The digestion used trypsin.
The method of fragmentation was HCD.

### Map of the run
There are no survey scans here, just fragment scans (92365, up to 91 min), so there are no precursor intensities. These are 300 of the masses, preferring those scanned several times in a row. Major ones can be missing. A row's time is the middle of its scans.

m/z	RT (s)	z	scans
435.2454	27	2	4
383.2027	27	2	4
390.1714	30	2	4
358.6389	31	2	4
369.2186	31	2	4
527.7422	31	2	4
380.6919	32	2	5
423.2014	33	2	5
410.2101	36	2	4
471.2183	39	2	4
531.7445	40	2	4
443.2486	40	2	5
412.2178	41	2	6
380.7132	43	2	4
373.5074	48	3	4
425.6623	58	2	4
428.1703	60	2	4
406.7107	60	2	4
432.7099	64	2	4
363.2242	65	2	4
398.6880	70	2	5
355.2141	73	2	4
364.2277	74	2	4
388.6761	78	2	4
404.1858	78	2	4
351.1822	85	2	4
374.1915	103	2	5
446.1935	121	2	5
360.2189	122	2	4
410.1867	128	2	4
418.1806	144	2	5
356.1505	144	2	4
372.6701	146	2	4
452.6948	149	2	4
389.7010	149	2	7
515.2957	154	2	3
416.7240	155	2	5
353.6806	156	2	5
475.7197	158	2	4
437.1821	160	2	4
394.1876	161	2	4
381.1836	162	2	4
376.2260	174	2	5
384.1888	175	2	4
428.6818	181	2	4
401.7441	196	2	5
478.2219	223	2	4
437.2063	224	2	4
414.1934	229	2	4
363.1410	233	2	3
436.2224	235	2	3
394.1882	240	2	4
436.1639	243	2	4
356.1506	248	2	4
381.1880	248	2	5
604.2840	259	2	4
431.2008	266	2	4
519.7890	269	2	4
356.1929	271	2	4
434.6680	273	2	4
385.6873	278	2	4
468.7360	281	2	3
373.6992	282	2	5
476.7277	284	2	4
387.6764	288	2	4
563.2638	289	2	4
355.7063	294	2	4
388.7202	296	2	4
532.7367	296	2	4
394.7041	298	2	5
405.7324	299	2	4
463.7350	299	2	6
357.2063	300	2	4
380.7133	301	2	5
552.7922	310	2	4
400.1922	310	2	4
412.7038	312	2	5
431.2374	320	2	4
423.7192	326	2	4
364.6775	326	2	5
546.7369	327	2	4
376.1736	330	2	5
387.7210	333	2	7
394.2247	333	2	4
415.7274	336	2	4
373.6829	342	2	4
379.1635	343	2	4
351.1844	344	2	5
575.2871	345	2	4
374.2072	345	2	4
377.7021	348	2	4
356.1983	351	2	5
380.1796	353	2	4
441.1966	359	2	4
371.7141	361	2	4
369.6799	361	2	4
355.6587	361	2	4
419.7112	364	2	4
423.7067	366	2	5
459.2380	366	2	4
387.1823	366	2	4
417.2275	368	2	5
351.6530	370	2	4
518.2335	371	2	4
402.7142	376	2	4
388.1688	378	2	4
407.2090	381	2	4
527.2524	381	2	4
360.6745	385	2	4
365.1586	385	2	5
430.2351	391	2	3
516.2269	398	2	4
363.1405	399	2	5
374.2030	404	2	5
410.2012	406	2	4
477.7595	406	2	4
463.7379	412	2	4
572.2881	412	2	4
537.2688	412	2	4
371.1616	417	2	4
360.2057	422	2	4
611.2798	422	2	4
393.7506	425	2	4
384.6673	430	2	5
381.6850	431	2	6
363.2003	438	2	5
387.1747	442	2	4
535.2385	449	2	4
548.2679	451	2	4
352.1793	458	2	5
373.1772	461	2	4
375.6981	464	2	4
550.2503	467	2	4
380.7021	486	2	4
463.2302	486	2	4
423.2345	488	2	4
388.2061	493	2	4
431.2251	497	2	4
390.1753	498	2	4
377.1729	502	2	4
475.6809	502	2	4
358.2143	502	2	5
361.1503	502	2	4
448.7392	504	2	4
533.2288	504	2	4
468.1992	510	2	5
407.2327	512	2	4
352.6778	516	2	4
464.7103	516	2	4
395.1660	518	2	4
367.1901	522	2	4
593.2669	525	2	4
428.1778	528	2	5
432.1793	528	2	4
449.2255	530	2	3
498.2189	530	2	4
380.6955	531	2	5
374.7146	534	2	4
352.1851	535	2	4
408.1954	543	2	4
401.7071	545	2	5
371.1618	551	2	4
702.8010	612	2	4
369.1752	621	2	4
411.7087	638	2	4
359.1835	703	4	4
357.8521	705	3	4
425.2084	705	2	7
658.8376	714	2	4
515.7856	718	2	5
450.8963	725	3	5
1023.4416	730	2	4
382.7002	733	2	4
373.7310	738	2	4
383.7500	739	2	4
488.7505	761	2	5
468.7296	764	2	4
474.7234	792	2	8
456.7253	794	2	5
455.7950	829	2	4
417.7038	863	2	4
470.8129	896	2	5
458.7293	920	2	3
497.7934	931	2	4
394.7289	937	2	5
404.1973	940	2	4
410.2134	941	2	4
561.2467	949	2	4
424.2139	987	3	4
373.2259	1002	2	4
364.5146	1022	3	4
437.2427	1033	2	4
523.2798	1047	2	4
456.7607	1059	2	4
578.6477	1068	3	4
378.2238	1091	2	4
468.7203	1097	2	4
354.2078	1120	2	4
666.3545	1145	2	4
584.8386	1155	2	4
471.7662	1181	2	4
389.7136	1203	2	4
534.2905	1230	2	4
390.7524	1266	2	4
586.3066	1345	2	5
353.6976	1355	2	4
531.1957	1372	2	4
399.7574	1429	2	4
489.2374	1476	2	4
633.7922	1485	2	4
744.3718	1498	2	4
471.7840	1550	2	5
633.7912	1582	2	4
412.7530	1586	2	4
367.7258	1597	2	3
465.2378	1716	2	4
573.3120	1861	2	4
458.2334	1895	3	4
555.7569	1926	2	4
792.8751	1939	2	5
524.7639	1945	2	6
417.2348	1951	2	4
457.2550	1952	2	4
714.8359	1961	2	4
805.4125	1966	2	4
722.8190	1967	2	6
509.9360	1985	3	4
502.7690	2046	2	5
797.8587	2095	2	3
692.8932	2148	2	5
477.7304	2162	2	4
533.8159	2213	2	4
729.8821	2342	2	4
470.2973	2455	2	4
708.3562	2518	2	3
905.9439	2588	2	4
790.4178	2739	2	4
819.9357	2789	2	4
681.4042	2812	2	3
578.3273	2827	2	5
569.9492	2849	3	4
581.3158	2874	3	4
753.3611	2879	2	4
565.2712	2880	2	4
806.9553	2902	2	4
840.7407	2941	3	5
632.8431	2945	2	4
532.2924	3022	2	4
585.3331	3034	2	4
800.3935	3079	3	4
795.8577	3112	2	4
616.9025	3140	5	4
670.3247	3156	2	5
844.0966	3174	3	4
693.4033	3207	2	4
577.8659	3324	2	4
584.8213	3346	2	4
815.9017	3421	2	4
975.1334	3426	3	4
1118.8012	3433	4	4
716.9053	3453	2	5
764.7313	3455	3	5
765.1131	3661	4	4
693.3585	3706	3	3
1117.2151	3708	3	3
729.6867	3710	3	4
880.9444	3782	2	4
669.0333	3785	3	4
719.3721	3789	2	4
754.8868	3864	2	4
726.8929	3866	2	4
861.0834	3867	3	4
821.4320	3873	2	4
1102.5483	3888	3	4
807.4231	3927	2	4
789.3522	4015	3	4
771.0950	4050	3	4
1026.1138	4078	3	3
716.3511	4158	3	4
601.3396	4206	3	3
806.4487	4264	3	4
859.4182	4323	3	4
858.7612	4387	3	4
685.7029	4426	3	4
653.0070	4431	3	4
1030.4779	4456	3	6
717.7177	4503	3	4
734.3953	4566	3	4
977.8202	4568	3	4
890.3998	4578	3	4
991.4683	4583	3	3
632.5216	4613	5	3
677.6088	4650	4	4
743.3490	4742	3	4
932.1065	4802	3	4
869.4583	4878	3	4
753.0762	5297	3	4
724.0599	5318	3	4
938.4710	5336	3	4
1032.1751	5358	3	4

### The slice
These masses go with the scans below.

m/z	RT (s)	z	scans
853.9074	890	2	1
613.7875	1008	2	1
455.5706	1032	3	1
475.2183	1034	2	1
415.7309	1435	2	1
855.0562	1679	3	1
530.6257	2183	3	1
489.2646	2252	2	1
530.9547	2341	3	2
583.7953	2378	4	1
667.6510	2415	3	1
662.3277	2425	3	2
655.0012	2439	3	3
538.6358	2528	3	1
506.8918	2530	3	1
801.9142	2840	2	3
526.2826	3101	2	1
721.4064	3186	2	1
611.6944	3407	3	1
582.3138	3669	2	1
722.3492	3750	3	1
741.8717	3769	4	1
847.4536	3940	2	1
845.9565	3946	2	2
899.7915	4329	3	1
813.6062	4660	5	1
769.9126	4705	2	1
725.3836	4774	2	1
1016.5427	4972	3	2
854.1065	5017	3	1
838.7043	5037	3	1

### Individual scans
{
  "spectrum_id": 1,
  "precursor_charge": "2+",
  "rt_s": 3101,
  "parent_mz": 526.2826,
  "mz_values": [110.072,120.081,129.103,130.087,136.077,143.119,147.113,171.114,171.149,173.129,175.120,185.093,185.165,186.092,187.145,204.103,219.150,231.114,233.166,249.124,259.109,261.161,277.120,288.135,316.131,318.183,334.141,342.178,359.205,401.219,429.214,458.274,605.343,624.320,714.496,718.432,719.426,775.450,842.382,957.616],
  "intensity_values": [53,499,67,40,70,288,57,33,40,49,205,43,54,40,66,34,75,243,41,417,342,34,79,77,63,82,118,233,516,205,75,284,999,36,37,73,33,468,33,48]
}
Annotation: {"y1 +R": 175.120, "y3 +PS": 359.205, "y4 +V": 458.274, "y5 +F": 605.343, "y6 +I": 718.432, "y7 +G": 775.450, "b2 +EF": 277.120, "b3 +G": 334.141, "y3-NH3": 342.178, "b2-H2O": 259.109, "b3-H2O": 316.131, "b4-H2O": 429.214, "a2": 249.124, "int. GI-CO": 143.119, "int. GI": 171.114, "int. PS": 185.093, "int. IF-CO": 233.166, "int. IF": 261.161, "int. FGI": 318.183, "imm F": 120.081}
Leading candidate: EFGIFVPSR
Match confidence: almost certain, 99%

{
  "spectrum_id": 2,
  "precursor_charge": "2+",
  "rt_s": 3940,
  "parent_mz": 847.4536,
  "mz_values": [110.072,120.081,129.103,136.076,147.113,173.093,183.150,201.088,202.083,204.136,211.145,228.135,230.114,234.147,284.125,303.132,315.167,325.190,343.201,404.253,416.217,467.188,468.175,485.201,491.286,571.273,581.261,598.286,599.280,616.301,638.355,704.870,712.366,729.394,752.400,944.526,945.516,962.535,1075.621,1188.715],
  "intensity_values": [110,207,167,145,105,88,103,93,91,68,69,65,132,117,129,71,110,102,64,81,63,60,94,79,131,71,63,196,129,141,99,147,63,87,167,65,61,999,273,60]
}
Annotation: {"y1 +K": 147.113, "y2 +S": 234.147, "y4 +GL": 404.253, "y5 +S": 491.286, "y6 +F": 638.355, "y7 +N": 752.400, "y9 +PI": 962.535, "y10 +L": 1075.621, "y11 +L": 1188.715, "b2 +EA": 201.088, "b6": 616.301, "y1-H2O": 129.103, "y9-H2O": 944.526, "y9-NH3": 945.516, "b3-H2O": 284.125, "b5-H2O": 485.201, "b6-H2O": 598.286, "b7-NH3": 712.366, "a2": 173.093, "int. LP-CO": 183.150, "int. SN": 202.083, "int. LP": 211.145, "int. NL": 228.135, "int. TSN": 303.132, "int. SNL": 315.167, "int. PIN": 325.190, "int. TSNL": 416.217, "imm F": 120.081}
Leading candidate: EATSNLLPINFSGLSK as its M+3 isotope
Match confidence: highly likely, 90%

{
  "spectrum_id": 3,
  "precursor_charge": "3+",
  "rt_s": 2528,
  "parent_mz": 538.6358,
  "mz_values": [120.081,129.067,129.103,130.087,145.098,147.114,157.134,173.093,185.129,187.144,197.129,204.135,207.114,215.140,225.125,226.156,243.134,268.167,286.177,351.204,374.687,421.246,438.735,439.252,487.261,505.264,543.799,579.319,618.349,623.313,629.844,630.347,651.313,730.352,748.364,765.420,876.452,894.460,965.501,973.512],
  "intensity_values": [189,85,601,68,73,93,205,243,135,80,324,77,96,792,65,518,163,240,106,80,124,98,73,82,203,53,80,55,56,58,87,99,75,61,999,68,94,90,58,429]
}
Annotation: {"y1 +K": 147.114, "y2 +G": 204.135, "y3 +F": 351.204, "y7": 651.313, "y8 +P": 748.364, "y8++": 374.687, "y9 +K": 876.452, "y9++": 438.735, "y10 +P": 973.512, "y10++": 487.261, "y11++ +L": 543.799, "y12++ +A": 579.319, "y13++ +T": 629.844, "b2 +EI": 243.134, "y1-H2O": 129.103, "y1-NH3": 130.087, "y8-H2O": 730.352, "b2-H2O": 225.125, "b4-H2O": 439.252, "a2": 215.140, "int. TA-CO": 145.098, "int. AL-CO": 157.134, "int. TA": 173.093, "int. AL": 185.129, "int. PK": 226.156, "int. LTA-H2O": 268.167, "int. LTA": 286.177, "imm F": 120.081, "y13++ iso1": 630.347}
Leading candidate: EILTALPKPGGGEFGK
Match confidence: almost certain, 99%

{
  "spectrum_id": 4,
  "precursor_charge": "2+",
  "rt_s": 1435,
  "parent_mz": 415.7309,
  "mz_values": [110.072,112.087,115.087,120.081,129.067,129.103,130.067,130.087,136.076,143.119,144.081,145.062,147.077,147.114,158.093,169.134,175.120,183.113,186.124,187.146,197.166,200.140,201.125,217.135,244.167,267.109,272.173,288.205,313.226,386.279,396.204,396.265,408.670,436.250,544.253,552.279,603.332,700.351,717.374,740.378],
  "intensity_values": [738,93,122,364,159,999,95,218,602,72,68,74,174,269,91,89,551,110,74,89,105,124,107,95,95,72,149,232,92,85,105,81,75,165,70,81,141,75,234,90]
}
Annotation: {"y5": 603.332, "y6 +N": 717.374, "y6-NH3": 700.351, "a2": 200.140, "imm R-NH3": 112.087}
Leading candidate: LNVRPTM
Match confidence: about even, 50%
Not ruled out: LNVLDEK [less likely, 10%]

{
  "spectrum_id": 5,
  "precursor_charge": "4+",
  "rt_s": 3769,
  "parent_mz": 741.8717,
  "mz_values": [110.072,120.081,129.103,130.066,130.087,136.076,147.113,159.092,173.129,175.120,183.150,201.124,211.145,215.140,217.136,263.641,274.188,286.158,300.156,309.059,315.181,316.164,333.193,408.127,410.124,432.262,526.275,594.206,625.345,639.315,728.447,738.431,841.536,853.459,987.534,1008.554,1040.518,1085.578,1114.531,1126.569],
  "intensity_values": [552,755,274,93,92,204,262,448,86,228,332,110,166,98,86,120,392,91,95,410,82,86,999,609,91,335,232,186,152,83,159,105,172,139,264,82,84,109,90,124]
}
Annotation: {"y1 +R": 175.120, "y2 +V": 274.188, "y4 +HD": 526.275, "y4++": 263.641, "y5 +V": 625.345, "y6 +L": 738.431, "y7 +D": 853.459, "y9 +SW": 1126.569, "a2": 217.136, "imm H": 110.072, "imm F": 120.081, "imm Y": 136.076, "imm W": 159.092}
Leading candidate: FPDGSYHLTGLVHVSEVSWDLVHDVR
Match confidence: highly likely, 90%

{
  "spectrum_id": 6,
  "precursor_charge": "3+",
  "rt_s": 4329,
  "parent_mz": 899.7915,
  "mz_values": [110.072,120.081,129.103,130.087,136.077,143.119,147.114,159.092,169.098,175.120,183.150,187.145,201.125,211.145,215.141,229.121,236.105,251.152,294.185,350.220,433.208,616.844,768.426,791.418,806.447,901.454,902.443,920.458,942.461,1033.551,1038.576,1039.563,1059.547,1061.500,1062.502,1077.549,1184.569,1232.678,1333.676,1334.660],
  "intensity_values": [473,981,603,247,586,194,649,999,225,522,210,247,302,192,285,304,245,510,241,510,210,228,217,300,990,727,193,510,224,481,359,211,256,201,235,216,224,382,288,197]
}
Annotation: {"y1 +K": 147.114, "y7": 791.418, "y8 +E": 920.458, "y9 +L": 1033.551, "y12 +GGW": 1333.676, "b2 +LH": 251.152, "b3 +V": 350.220, "b7": 806.447, "b10 +PSS": 1077.549, "y1-H2O": 129.103, "y1-NH3": 130.087, "y8-H2O": 902.443, "b10-H2O": 1059.547, "int. VT": 201.125, "int. ID": 229.121, "imm H": 110.072, "imm W": 159.092}
Leading candidate: LHVIDLDPSSVTSGGWLEDTSLVEK
Match confidence: highly likely, 90%

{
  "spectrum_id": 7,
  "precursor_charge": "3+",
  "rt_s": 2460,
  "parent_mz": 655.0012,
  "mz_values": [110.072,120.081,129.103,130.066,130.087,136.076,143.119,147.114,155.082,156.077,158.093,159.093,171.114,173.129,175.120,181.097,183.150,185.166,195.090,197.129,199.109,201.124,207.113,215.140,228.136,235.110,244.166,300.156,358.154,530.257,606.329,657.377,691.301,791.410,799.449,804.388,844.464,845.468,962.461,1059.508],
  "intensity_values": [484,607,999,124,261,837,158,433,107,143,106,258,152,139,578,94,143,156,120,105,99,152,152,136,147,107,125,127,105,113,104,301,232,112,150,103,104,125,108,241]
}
Annotation: {"y1 +R": 175.120, "y6": 691.301, "y7 +L": 804.388, "y9 +GT": 962.461, "y10 +P": 1059.508, "y10++": 530.257, "b2 +IG": 171.114, "b3 +G": 228.136, "b10": 791.410, "y1-NH3": 158.093, "a2": 143.119}
Leading candidate: IGGAPPPSGGLPGTLNSDEAR
Match confidence: highly likely, 90%

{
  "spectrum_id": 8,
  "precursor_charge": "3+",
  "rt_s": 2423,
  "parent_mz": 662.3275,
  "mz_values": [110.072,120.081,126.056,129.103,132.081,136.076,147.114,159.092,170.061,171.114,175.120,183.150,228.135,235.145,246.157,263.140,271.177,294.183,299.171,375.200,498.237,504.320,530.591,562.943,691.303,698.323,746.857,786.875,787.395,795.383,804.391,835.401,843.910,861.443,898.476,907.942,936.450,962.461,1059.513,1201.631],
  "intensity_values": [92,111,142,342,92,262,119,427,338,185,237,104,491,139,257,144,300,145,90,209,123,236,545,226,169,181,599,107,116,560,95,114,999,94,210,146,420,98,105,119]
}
Annotation: none
Leading candidate: no reliable match

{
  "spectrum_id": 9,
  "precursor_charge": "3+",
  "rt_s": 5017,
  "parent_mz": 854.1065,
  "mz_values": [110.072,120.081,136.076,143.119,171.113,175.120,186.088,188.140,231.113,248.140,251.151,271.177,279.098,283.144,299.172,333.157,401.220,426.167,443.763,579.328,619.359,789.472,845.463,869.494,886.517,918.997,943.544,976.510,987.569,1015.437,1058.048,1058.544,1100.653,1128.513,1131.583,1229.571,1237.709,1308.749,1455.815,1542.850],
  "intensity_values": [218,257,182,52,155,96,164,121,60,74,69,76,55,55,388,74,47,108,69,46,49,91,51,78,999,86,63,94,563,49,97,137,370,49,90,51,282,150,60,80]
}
Annotation: {"y1 +R": 175.120, "y4 +QYI": 579.328, "y6 +PI": 789.472, "y7 +P": 886.517, "y7++": 443.763, "y8 +T": 987.569, "y9 +L": 1100.653, "y10 +H": 1237.709, "y10++": 619.359, "y11 +A": 1308.749, "y12 +F": 1455.815, "y13 +S": 1542.850, "y14++ +F": 845.463, "y15++ +F": 918.997, "y16++ +D": 976.510, "y17++ +Y": 1058.048, "y18++ +F": 1131.583, "b2 +LG": 171.113, "b3 +Q": 299.172, "y7-NH3": 869.494, "a2": 143.119, "a3": 271.177, "int. GQ": 186.088, "int. HL": 251.151, "int. YD": 279.098, "int. GQF": 333.157, "int. FYD": 426.167, "imm H": 110.072, "imm F": 120.081, "imm Y": 136.076, "y17++ iso1": 1058.544}
Leading candidate: LGQFYDFFSFAHLTPPIQYIR
Match confidence: almost certain, 99%

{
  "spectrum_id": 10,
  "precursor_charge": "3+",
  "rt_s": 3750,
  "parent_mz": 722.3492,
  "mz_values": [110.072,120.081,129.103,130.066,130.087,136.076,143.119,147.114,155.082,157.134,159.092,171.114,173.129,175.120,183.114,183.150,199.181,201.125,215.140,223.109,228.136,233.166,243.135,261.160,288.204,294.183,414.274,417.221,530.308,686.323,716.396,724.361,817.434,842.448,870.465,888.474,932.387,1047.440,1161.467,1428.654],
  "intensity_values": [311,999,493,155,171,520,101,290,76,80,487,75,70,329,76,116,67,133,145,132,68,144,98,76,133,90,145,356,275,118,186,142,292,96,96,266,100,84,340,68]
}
Annotation: {"y1 +R": 175.120, "y4 +GAN": 417.221, "y5 +I": 530.308, "y6 +W": 716.396, "y7 +T": 817.434, "y8 +A": 888.474, "b5": 686.323, "b7 +MD": 932.387, "b9 +ND": 1161.467, "y8-H2O": 870.465, "imm W": 159.092}
Leading candidate: VRDEWMDNDLATWIGANR as its M+3 isotope
Match confidence: highly likely, 90%

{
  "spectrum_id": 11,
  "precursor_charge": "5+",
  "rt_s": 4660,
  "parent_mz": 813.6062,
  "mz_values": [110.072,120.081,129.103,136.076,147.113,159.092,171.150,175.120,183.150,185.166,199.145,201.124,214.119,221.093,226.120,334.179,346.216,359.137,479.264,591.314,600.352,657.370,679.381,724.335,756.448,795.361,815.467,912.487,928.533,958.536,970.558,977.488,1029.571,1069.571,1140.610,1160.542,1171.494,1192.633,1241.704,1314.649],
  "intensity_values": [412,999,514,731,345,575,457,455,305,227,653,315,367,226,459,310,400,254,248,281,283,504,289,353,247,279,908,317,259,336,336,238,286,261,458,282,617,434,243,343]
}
Annotation: {"y1 +K": 147.113, "y7": 724.335, "y8 +A": 795.361, "y23++": 1160.542, "b2 +VV": 199.145, "b3 +F": 346.216, "b6 +VPD": 657.370, "y1-H2O": 129.103, "y26-NH3++": 1314.649, "a2": 171.150, "imm H": 110.072, "imm F": 120.081, "imm Y": 136.076}
Leading candidate: VVFVPDYNVSVAEVLIPGSELSQHISTAGMEASGTSNMK
Match confidence: about even, 60%

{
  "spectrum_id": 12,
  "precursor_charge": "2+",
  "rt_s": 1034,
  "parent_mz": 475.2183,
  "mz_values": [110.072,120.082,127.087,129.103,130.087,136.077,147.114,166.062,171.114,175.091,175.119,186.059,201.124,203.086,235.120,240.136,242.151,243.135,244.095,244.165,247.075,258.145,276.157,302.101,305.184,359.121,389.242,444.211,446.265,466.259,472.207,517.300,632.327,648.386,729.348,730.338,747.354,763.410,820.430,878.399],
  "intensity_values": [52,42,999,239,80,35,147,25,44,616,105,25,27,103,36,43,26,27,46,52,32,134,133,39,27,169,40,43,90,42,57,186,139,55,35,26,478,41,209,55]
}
Annotation: {"y1 +K": 147.114, "y2 +E": 276.157, "y3 +L": 389.242, "y4 +G": 446.265, "y5 +A": 517.300, "y6 +D": 632.327, "y7 +D": 747.354, "y8 +M": 878.399, "b2 +AM": 203.086, "y1-H2O": 129.103, "y1-NH3": 130.087, "y2-H2O": 258.145, "y7-H2O": 729.348, "y7-NH3": 730.338, "a2": 175.091, "int. GL": 171.114, "int. AGL": 242.151, "int. LE": 243.135, "int. DAG": 244.095, "int. MD": 247.075, "int. DDA": 302.101, "int. DDAG": 359.121}
Leading candidate: AMDDAGLEK
Match confidence: almost certain, 99%

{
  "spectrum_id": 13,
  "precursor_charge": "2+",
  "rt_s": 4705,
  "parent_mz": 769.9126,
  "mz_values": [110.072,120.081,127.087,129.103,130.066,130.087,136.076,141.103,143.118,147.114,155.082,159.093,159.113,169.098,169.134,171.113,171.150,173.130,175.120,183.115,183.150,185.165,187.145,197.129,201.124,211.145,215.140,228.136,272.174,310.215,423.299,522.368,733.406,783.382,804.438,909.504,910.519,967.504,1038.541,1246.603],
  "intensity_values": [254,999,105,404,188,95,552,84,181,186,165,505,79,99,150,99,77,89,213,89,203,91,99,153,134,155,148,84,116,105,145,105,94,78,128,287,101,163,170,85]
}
Annotation: {"b2 +VP": 197.129, "b3 +I": 310.215, "b4 +I": 423.299, "b5 +V": 522.368, "b9": 909.504, "a2": 169.134, "imm F": 120.081, "imm Y": 136.076}
Leading candidate: VPIIVTGNDFSTLY
Match confidence: about even, 60%

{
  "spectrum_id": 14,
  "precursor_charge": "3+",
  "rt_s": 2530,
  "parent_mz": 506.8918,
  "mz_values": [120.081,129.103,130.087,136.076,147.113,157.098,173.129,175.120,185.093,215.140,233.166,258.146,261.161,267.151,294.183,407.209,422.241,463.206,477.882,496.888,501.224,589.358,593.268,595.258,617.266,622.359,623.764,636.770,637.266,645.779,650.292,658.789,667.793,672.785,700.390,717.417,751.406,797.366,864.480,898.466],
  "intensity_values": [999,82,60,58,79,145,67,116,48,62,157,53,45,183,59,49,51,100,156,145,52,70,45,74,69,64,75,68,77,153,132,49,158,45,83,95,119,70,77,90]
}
Annotation: {"y1 +R": 175.120, "y3 +TM": 407.209, "y5 +GE": 593.268, "y6 +G": 650.292, "y7 +F": 797.366, "y11++": 617.266, "y12++ +T": 667.793, "y13+++ +P": 477.882, "b2 +SP": 185.093, "y12-H2O++": 658.789, "a2": 157.098, "a3": 258.146, "int. IF-CO": 233.166, "int. IF": 261.161, "imm F": 120.081}
Leading candidate: SPTGEVIFGGETMR with a calcium ion in place of two protons (+37.947 Da); the site is not settled
Match confidence: highly likely, 90%

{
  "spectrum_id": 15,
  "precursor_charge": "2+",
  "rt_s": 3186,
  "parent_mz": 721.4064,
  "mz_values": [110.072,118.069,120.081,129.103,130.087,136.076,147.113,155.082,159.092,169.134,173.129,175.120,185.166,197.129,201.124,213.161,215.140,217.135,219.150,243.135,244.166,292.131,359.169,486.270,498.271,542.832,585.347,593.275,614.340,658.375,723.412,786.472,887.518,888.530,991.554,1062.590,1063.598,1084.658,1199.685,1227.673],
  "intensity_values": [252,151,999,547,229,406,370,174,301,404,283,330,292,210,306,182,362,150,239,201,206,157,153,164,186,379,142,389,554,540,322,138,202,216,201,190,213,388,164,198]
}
Annotation: {"y1 +K": 147.113, "y7": 888.530, "y9 +PV": 1084.658, "y9++": 542.832, "y10 +D": 1199.685, "b2 +LE": 243.135, "y1-H2O": 129.103, "y1-NH3": 130.087, "a2": 215.140, "imm F": 120.081}
Leading candidate: LEDPVFRPLVEK
Match confidence: more likely than not, 75%

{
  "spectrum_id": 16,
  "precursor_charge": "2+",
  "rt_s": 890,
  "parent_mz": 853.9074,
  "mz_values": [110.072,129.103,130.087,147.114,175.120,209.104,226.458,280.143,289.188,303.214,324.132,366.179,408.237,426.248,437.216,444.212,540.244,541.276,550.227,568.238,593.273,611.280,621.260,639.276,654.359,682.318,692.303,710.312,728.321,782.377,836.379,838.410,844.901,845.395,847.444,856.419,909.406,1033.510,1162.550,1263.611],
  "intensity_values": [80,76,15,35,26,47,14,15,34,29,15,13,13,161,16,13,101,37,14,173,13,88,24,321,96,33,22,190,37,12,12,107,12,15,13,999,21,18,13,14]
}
Annotation: {"y1 +K": 147.114, "y8": 847.444, "y10 +AD": 1033.510, "y11 +E": 1162.550, "y12 +T": 1263.611, "b4": 444.212, "y1-H2O": 129.103, "y1-NH3": 130.087, "b7-NH3": 728.321, "precursor-H2O++": 844.901, "precursor-NH3++": 845.395}
Leading candidate: KAEDTEADTAEQSAIK
Match confidence: highly likely, 90%

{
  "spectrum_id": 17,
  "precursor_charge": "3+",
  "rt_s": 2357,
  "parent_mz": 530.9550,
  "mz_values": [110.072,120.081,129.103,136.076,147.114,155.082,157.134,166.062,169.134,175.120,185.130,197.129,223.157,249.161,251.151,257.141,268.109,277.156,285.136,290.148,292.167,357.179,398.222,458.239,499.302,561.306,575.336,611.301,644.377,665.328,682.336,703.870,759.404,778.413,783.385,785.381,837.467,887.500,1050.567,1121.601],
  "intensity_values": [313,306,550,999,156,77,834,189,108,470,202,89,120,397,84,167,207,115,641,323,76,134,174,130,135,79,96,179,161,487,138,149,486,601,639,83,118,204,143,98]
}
Annotation: {"y1 +R": 175.120, "y5": 644.377, "y6 +N(deam)": 759.404, "y7 +K": 887.500, "y8 +Y": 1050.567, "y9 +A": 1121.601, "y9++": 561.306, "y12++ +ADV": 703.870, "b2 +AI": 185.130, "a2": 157.134, "int. EIN": 357.179, "imm Y": 136.076}
Leading candidate: AIADVAYKN(deam)EINLR
Match confidence: almost certain, 98%

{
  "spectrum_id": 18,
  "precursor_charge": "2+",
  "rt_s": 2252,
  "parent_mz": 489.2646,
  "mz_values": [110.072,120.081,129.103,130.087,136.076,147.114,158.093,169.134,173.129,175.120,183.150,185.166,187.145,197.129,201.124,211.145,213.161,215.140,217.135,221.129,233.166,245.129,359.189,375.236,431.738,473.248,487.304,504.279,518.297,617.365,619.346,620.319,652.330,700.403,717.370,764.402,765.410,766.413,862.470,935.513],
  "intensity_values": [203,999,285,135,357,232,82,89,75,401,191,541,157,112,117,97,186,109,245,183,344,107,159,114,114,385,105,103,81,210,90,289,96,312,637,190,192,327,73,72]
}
Annotation: {"y1 +R": 175.120, "y5": 473.248, "y6 +F": 620.319, "y7 +P": 717.370, "y7++": 359.189, "y1-NH3": 158.093, "a2": 233.166, "imm F": 120.081}
Leading candidate: FIPFSGGPR
Match confidence: almost certain, 98%

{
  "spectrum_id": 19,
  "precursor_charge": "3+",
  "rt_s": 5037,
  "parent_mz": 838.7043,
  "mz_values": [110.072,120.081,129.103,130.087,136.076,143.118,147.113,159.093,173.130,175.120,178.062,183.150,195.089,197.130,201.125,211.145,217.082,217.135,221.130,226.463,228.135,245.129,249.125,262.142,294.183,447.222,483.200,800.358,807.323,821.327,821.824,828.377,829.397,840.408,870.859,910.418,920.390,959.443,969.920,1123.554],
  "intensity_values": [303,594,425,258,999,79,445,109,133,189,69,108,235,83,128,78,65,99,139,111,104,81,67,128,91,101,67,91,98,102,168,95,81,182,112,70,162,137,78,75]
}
Annotation: {"y1 +K": 147.113, "y2 +D": 262.142, "y4 +GQ": 447.222, "y14++": 828.377, "y16++ +VY": 959.443, "y1-H2O": 129.103, "y1-NH3": 130.087, "int. PF-CO": 217.135, "int. PF": 245.129, "imm F": 120.081, "imm Y": 136.076, "imm W": 159.093}
Leading candidate: DGYNFVYPFGWQEVVVEGQDK with a potassium ion in place of a proton (+37.956 Da); the site is not settled
Match confidence: about even, 40%

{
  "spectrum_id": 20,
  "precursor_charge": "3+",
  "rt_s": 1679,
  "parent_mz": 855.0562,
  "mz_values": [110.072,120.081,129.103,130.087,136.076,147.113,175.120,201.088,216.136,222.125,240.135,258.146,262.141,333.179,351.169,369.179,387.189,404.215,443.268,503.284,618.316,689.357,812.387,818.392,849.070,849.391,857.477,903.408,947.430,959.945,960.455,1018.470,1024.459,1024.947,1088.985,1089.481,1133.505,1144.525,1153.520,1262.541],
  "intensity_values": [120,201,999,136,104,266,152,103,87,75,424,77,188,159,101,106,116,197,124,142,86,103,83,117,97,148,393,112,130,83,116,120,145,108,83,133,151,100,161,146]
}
Annotation: {"y1 +K": 147.113, "y2 +D": 262.141, "y3 +A": 333.179, "y4 +A": 404.215, "y5 +V": 503.284, "y6 +D": 618.316, "y7 +A": 689.357, "y8 +E": 818.392, "y9 +E": 947.430, "y10 +A": 1018.470, "y11 +D": 1133.505, "y12 +E": 1262.541, "y17++": 903.408, "y18++ +L": 959.945, "y19++ +E": 1024.459, "y20++ +E": 1088.985, "y21++ +E": 1153.520, "b2 +EK": 258.146, "b3 +E": 387.189, "y1-H2O": 129.103, "y1-NH3": 130.087, "y21-H2O++": 1144.525, "b2-H2O": 240.135, "b3-H2O": 369.179, "precursor-NH3+++": 849.391, "int. AE": 201.088, "int. SK": 216.136, "y18++ iso1": 960.455, "y20++ iso1": 1089.481}
Leading candidate: EKEEELAEQSKEDAEEADVAADK
Match confidence: almost certain, 99%

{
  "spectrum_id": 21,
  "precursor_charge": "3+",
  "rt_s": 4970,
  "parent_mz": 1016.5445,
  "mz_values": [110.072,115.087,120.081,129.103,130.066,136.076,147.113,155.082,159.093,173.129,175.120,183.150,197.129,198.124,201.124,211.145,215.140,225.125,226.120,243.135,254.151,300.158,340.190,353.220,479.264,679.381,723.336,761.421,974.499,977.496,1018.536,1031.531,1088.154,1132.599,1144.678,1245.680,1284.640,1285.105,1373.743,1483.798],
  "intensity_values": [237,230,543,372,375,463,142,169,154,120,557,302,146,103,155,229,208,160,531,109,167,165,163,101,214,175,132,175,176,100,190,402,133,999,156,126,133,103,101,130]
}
Annotation: {"y1 +R": 175.120, "y12": 1132.599, "y13 +L": 1245.680, "y14 +Q": 1373.743, "b8": 974.499, "imm F": 120.081}
Leading candidate: EDVRDVFISLTAGSLAQLPSGSTVGTASLR
Match confidence: about even, 60%

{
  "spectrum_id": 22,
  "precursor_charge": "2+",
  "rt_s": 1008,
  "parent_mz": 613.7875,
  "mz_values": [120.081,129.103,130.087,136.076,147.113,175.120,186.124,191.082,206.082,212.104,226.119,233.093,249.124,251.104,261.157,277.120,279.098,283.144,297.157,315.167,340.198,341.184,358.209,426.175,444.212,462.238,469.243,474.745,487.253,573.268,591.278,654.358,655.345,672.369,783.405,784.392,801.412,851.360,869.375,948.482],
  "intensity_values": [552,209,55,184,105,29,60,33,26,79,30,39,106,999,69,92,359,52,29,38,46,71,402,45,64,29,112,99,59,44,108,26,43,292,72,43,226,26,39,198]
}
Annotation: {"y1 +K": 147.113, "y2 +N": 261.157, "y3 +P": 358.209, "y4 +E": 487.253, "y6 +GK": 672.369, "y7 +E": 801.412, "y8 +F": 948.482, "y8++": 474.745, "b2 +DY": 279.098, "b7": 869.375, "y1-H2O": 129.103, "y1-NH3": 130.087, "y3-H2O": 340.198, "y3-NH3": 341.184, "y4-H2O": 469.243, "y6-H2O": 654.358, "y6-NH3": 655.345, "y7-H2O": 783.405, "y7-NH3": 784.392, "b7-H2O": 851.360, "a2": 251.104, "int. GK": 186.124, "int. PN": 212.104, "int. FE-CO": 249.124, "int. FE": 277.120, "int. EGK-H2O": 297.157, "int. EGK": 315.167, "int. EGKE": 444.212, "int. FEGK": 462.238, "imm F": 120.081, "imm Y": 136.076}
Leading candidate: DYFEGKEPNK
Match confidence: almost certain, 99%

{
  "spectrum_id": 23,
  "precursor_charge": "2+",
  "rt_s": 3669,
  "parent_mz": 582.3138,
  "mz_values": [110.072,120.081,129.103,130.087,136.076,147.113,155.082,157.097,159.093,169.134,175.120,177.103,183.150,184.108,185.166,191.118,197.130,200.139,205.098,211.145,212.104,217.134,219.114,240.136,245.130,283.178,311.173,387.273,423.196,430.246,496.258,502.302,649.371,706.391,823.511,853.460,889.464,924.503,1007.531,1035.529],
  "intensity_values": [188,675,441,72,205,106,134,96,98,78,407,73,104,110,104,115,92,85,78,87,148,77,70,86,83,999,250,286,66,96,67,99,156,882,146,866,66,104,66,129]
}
Annotation: {"y1 +R": 175.120, "y3 +LV": 387.273, "y4 +D": 502.302, "y5 +F": 649.371, "y6 +G": 706.391, "y7 +F": 853.460, "y8 +A": 924.503, "y9 +T(-h2o)": 1007.531, "b2 +GV": 157.097, "b3 +T(-h2o)": 240.136, "b4 +A": 311.173, "a2": 129.103, "a4": 283.178, "int. T(-h2o)A": 155.082, "int. FG-CO": 177.103, "int. AF-CO": 191.118, "int. FG": 205.098, "int. AF": 219.114, "imm F": 120.081}
Leading candidate: GVT(-h2o)AFGFDLVR
Match confidence: highly likely, 90%

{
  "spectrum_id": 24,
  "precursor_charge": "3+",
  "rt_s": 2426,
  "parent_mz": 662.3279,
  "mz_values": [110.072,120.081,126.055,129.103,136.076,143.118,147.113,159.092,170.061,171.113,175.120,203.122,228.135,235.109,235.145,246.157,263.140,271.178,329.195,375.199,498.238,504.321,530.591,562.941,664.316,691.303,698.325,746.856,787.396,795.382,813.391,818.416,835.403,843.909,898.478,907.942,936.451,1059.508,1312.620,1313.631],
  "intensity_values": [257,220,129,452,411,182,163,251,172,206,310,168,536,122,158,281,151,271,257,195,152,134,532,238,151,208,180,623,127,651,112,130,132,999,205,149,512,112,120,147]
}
Annotation: none
Leading candidate: unidentified

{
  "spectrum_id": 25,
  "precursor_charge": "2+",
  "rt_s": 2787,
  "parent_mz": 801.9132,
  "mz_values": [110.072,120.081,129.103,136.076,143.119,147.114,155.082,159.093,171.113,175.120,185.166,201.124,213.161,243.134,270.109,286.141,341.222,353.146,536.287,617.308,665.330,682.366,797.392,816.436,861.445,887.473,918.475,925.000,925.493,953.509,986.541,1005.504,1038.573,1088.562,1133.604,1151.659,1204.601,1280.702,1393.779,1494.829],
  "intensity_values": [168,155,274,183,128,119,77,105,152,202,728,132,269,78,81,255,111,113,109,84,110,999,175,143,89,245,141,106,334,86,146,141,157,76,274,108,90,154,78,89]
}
Annotation: {"y1 +R": 175.120, "y9": 816.436, "y10 +A": 887.473, "y11 +V": 986.541, "y12 +F": 1133.604, "b3 +DPG": 270.109, "b4-H2O": 353.146, "imm F": 120.081}
Leading candidate: DPGTVFVAGATGQAGVR
Match confidence: highly likely, 90%

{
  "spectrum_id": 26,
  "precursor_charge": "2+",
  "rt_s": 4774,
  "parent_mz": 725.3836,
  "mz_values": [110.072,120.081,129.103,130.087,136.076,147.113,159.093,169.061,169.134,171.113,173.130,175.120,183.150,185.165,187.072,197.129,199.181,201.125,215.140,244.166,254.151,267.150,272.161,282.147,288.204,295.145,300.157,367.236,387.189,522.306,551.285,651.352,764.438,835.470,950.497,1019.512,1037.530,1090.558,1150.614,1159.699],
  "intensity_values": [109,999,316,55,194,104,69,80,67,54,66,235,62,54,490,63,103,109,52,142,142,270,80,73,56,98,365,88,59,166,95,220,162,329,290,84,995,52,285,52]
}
Annotation: {"y1 +R": 175.120, "y2 +I": 288.204, "y4 +SF": 522.306, "y5 +E": 651.352, "y6 +I": 764.438, "y7 +A": 835.470, "y8 +D": 950.497, "y9 +S": 1037.530, "y10 +I": 1150.614, "b2 +EG": 187.072, "b3 +L": 300.157, "y9-H2O": 1019.512, "b2-H2O": 169.061, "b3-H2O": 282.147, "a3": 272.161, "int. GL": 171.113, "int. IS-CO": 173.130, "int. IS": 201.125, "int. ISDA": 387.189, "imm F": 120.081}
Leading candidate: EGLISDAIESFIR
Match confidence: almost certain, 99%

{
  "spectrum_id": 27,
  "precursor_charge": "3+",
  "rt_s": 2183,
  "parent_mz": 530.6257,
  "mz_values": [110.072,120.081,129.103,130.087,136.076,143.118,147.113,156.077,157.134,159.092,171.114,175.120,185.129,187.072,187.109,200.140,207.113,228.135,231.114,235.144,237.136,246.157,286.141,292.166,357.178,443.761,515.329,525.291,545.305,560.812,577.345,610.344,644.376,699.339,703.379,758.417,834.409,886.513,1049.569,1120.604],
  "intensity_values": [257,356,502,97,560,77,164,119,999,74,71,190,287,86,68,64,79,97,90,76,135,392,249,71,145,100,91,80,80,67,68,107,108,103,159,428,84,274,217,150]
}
Against scan 17, this peptide measures about 0.99 Da lighter. Shared peaks include that scan's b2, y1 and y5. Moved by the same mass, divided by the ion's charge: scan 17's y6 to 758.417, y7 to 886.513, y8 to 1049.569, y9 to 1120.604, y9++ to 560.812.
Annotation: {"y1 +R": 175.120, "y4 +INL": 515.329, "y5 +E": 644.376, "y6 +N": 758.417, "y7 +K": 886.513, "y7++": 443.761, "y8 +Y": 1049.569, "y8++": 525.291, "y9 +A": 1120.604, "y9++": 560.812, "y10++ +V": 610.344, "y12++ +AD": 703.379, "b2 +AI": 185.129, "a2": 157.134, "int. VA-CO": 143.118, "int. VA": 171.114, "int. AD": 187.072, "int. IN-CO": 200.140, "int. IN": 228.135, "int. ADV": 286.141, "int. YK": 292.166, "int. NEI": 357.178, "imm Y": 136.076}
Leading candidate: AIADVAYKNEINLR
Match confidence: almost certain, 99%

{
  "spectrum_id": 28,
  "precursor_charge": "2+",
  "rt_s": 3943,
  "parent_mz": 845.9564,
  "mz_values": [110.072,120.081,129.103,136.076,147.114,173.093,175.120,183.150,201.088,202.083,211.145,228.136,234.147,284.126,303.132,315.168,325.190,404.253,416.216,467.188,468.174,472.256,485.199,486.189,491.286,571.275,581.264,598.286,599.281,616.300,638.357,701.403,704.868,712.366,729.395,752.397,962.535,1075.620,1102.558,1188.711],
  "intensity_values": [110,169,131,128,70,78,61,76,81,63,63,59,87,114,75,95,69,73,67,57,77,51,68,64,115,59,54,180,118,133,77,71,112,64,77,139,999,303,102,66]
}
Annotation: {"y1 +K": 147.114, "y2 +S": 234.147, "y4 +GL": 404.253, "y5 +S": 491.286, "y6 +F": 638.357, "y7 +N": 752.397, "y9 +PI": 962.535, "y10 +L": 1075.620, "y11 +L": 1188.711, "b2 +EA": 201.088, "b6": 616.300, "y1-H2O": 129.103, "b3-H2O": 284.126, "b5-H2O": 485.199, "b5-NH3": 486.189, "b6-H2O": 598.286, "a2": 173.093, "int. LP-CO": 183.150, "int. SN": 202.083, "int. LP": 211.145, "int. NL": 228.136, "int. TSN": 303.132, "int. SNL": 315.168, "int. PIN": 325.190, "int. TSNL": 416.216, "int. PINF": 472.256, "imm F": 120.081}
Leading candidate: EATSNLLPINFSGLSK
Match confidence: almost certain, 99%

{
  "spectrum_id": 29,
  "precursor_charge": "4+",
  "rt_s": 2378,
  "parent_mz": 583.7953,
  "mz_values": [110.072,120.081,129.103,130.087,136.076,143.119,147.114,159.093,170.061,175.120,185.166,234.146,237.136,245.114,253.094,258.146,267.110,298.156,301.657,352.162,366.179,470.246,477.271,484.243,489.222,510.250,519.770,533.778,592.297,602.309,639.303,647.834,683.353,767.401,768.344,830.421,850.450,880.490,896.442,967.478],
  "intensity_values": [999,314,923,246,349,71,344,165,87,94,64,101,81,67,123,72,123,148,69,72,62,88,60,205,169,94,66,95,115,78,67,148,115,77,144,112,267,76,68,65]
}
Annotation: {"y1 +K": 147.114, "y5": 639.303, "y6 +E": 768.344, "y7 +K": 896.442, "b2 +HD": 253.094, "b3 +V": 352.162, "b4 +H": 489.222, "b4++": 245.114, "b5 +L": 602.309, "b5++": 301.657, "b7 +VE": 830.421, "b8 +H": 967.478, "b8++": 484.243, "b9++ +V": 533.778, "b11++ +LD": 647.834, "b12++ +A": 683.353, "y1-H2O": 129.103, "y1-NH3": 130.087, "y2-H2O": 258.146, "int. VH": 237.136, "int. EH": 267.110, "int. VEH": 366.179, "imm H": 110.072, "imm Y": 136.076}
Leading candidate: HDVHLVEHVLDAAKEEYAEK
Match confidence: almost certain, 99%

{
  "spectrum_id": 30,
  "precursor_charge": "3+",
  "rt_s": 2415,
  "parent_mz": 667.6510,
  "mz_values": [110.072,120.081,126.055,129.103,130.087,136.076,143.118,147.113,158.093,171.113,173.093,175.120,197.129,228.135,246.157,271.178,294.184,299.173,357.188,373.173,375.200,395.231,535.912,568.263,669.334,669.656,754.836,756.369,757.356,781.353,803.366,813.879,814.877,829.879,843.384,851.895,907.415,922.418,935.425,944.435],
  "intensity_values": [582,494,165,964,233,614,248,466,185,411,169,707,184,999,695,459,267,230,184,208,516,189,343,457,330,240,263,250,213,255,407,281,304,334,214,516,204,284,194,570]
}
Annotation: {"y1 +R": 175.120, "y2 +A": 246.157, "y3 +E": 375.200, "y15++": 754.836, "y16++ +P": 803.366, "y17++ +P": 851.895, "y20++ +GGA": 944.435, "b2 +IG": 171.113, "b3 +G": 228.135, "b4 +A": 299.173, "y1-NH3": 158.093, "y3-H2O": 357.188, "y17-NH3++": 843.384, "y19-NH3++": 907.415, "y20-H2O++": 935.425, "a2": 143.118, "a4": 271.178}
Leading candidate: IGGAPPPSGGLPGTLNSDEAR plus a calcium ion in place of two protons (+37.947 Da), site not determined
Match confidence: about even, 40%

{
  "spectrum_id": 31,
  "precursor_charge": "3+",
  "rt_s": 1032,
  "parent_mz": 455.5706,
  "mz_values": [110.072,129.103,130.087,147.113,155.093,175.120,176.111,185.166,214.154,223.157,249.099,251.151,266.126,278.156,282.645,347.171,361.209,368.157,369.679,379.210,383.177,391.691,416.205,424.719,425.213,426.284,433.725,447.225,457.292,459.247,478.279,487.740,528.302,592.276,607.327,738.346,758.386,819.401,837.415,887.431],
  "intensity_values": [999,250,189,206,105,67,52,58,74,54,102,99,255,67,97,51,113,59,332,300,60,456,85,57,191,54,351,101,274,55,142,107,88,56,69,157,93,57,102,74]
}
Annotation: {"y1 +K": 147.113, "y2 +M": 278.156, "y4 +HL": 528.302, "y6 +TE": 758.386, "y7 +E": 887.431, "b2 +HQ": 266.126, "b3 +I": 379.210, "b4 +V": 478.279, "b5 +E": 607.327, "b7 +TE": 837.415, "b8++ +H": 487.740, "y1-H2O": 129.103, "y1-NH3": 130.087, "b2-NH3": 249.099, "b7-H2O": 819.401, "int. HL-CO": 223.157, "int. HL": 251.151, "int. TEH": 368.157, "imm H": 110.072}
Leading candidate: HQIVETEHLMK
Match confidence: almost certain, 99%

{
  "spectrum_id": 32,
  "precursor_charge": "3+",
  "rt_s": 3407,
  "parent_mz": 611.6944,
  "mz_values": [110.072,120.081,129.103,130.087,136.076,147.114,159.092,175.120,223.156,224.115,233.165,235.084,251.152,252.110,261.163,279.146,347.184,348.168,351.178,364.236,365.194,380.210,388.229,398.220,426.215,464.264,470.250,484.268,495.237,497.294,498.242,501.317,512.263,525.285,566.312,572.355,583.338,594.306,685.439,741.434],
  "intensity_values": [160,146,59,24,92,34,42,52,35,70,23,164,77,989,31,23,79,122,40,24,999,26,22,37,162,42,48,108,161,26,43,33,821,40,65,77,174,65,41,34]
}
Annotation: {"y1 +R": 175.120, "y3 +VN": 388.229, "y4 +L": 501.317, "y5 +A": 572.355, "y6 +L": 685.439, "b3 +ILH": 364.236, "b11-NH3++": 566.312, "imm H": 110.072}
Leading candidate: ILHLAQVTSNALALVNR
Match confidence: highly likely, 90%

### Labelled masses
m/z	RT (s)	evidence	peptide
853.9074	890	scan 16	KAEDTEADTAEQSAIK
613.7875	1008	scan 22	DYFEGKEPNK
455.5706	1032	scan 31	HQIVETEHLMK
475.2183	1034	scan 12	AMDDAGLEK
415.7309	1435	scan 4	LNVRPTM (uncertain)
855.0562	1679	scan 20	EKEEELAEQSKEDAEEADVAADK
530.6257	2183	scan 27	AIADVAYKNEINLR
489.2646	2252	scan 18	FIPFSGGPR
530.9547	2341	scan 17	AIADVAYKN(deam)EINLR
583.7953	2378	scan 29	HDVHLVEHVLDAAKEEYAEK
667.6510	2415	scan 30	IGGAPPPSGGLPGTLNSDEAR with a calcium ion in place of two protons (+37.947 Da) (unlocalised) (only a guess)
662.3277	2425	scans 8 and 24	not assigned
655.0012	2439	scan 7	IGGAPPPSGGLPGTLNSDEAR
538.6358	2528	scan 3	EILTALPKPGGGEFGK
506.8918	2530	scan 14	SPTGEVIFGGETMR + a calcium ion in place of two protons (+37.947 Da) (site open)
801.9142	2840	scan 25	DPGTVFVAGATGQAGVR
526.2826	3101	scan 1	EFGIFVPSR
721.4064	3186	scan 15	LEDPVFRPLVEK (uncertain)
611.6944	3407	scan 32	ILHLAQVTSNALALVNR
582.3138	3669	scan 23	GVT(-h2o)AFGFDLVR
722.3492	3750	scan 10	VRDEWMDNDLATWIGANR as its M+3 isotope
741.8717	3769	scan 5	FPDGSYHLTGLVHVSEVSWDLVHDVR
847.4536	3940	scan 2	EATSNLLPINFSGLSK as its M+3 isotope
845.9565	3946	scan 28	EATSNLLPINFSGLSK
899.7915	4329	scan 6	LHVIDLDPSSVTSGGWLEDTSLVEK
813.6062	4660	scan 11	VVFVPDYNVSVAEVLIPGSELSQHISTAGMEASGTSNMK (uncertain)
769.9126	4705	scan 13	VPIIVTGNDFSTLY (uncertain)
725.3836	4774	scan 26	EGLISDAIESFIR
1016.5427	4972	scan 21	EDVRDVFISLTAGSLAQLPSGSTVGTASLR (uncertain)
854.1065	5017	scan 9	LGQFYDFFSFAHLTPPIQYIR
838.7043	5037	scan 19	DGYNFVYPFGWQEVVVEGQDK and a potassium ion in place of a proton (+37.956 Da), position not fixed by the fragments (only a guess)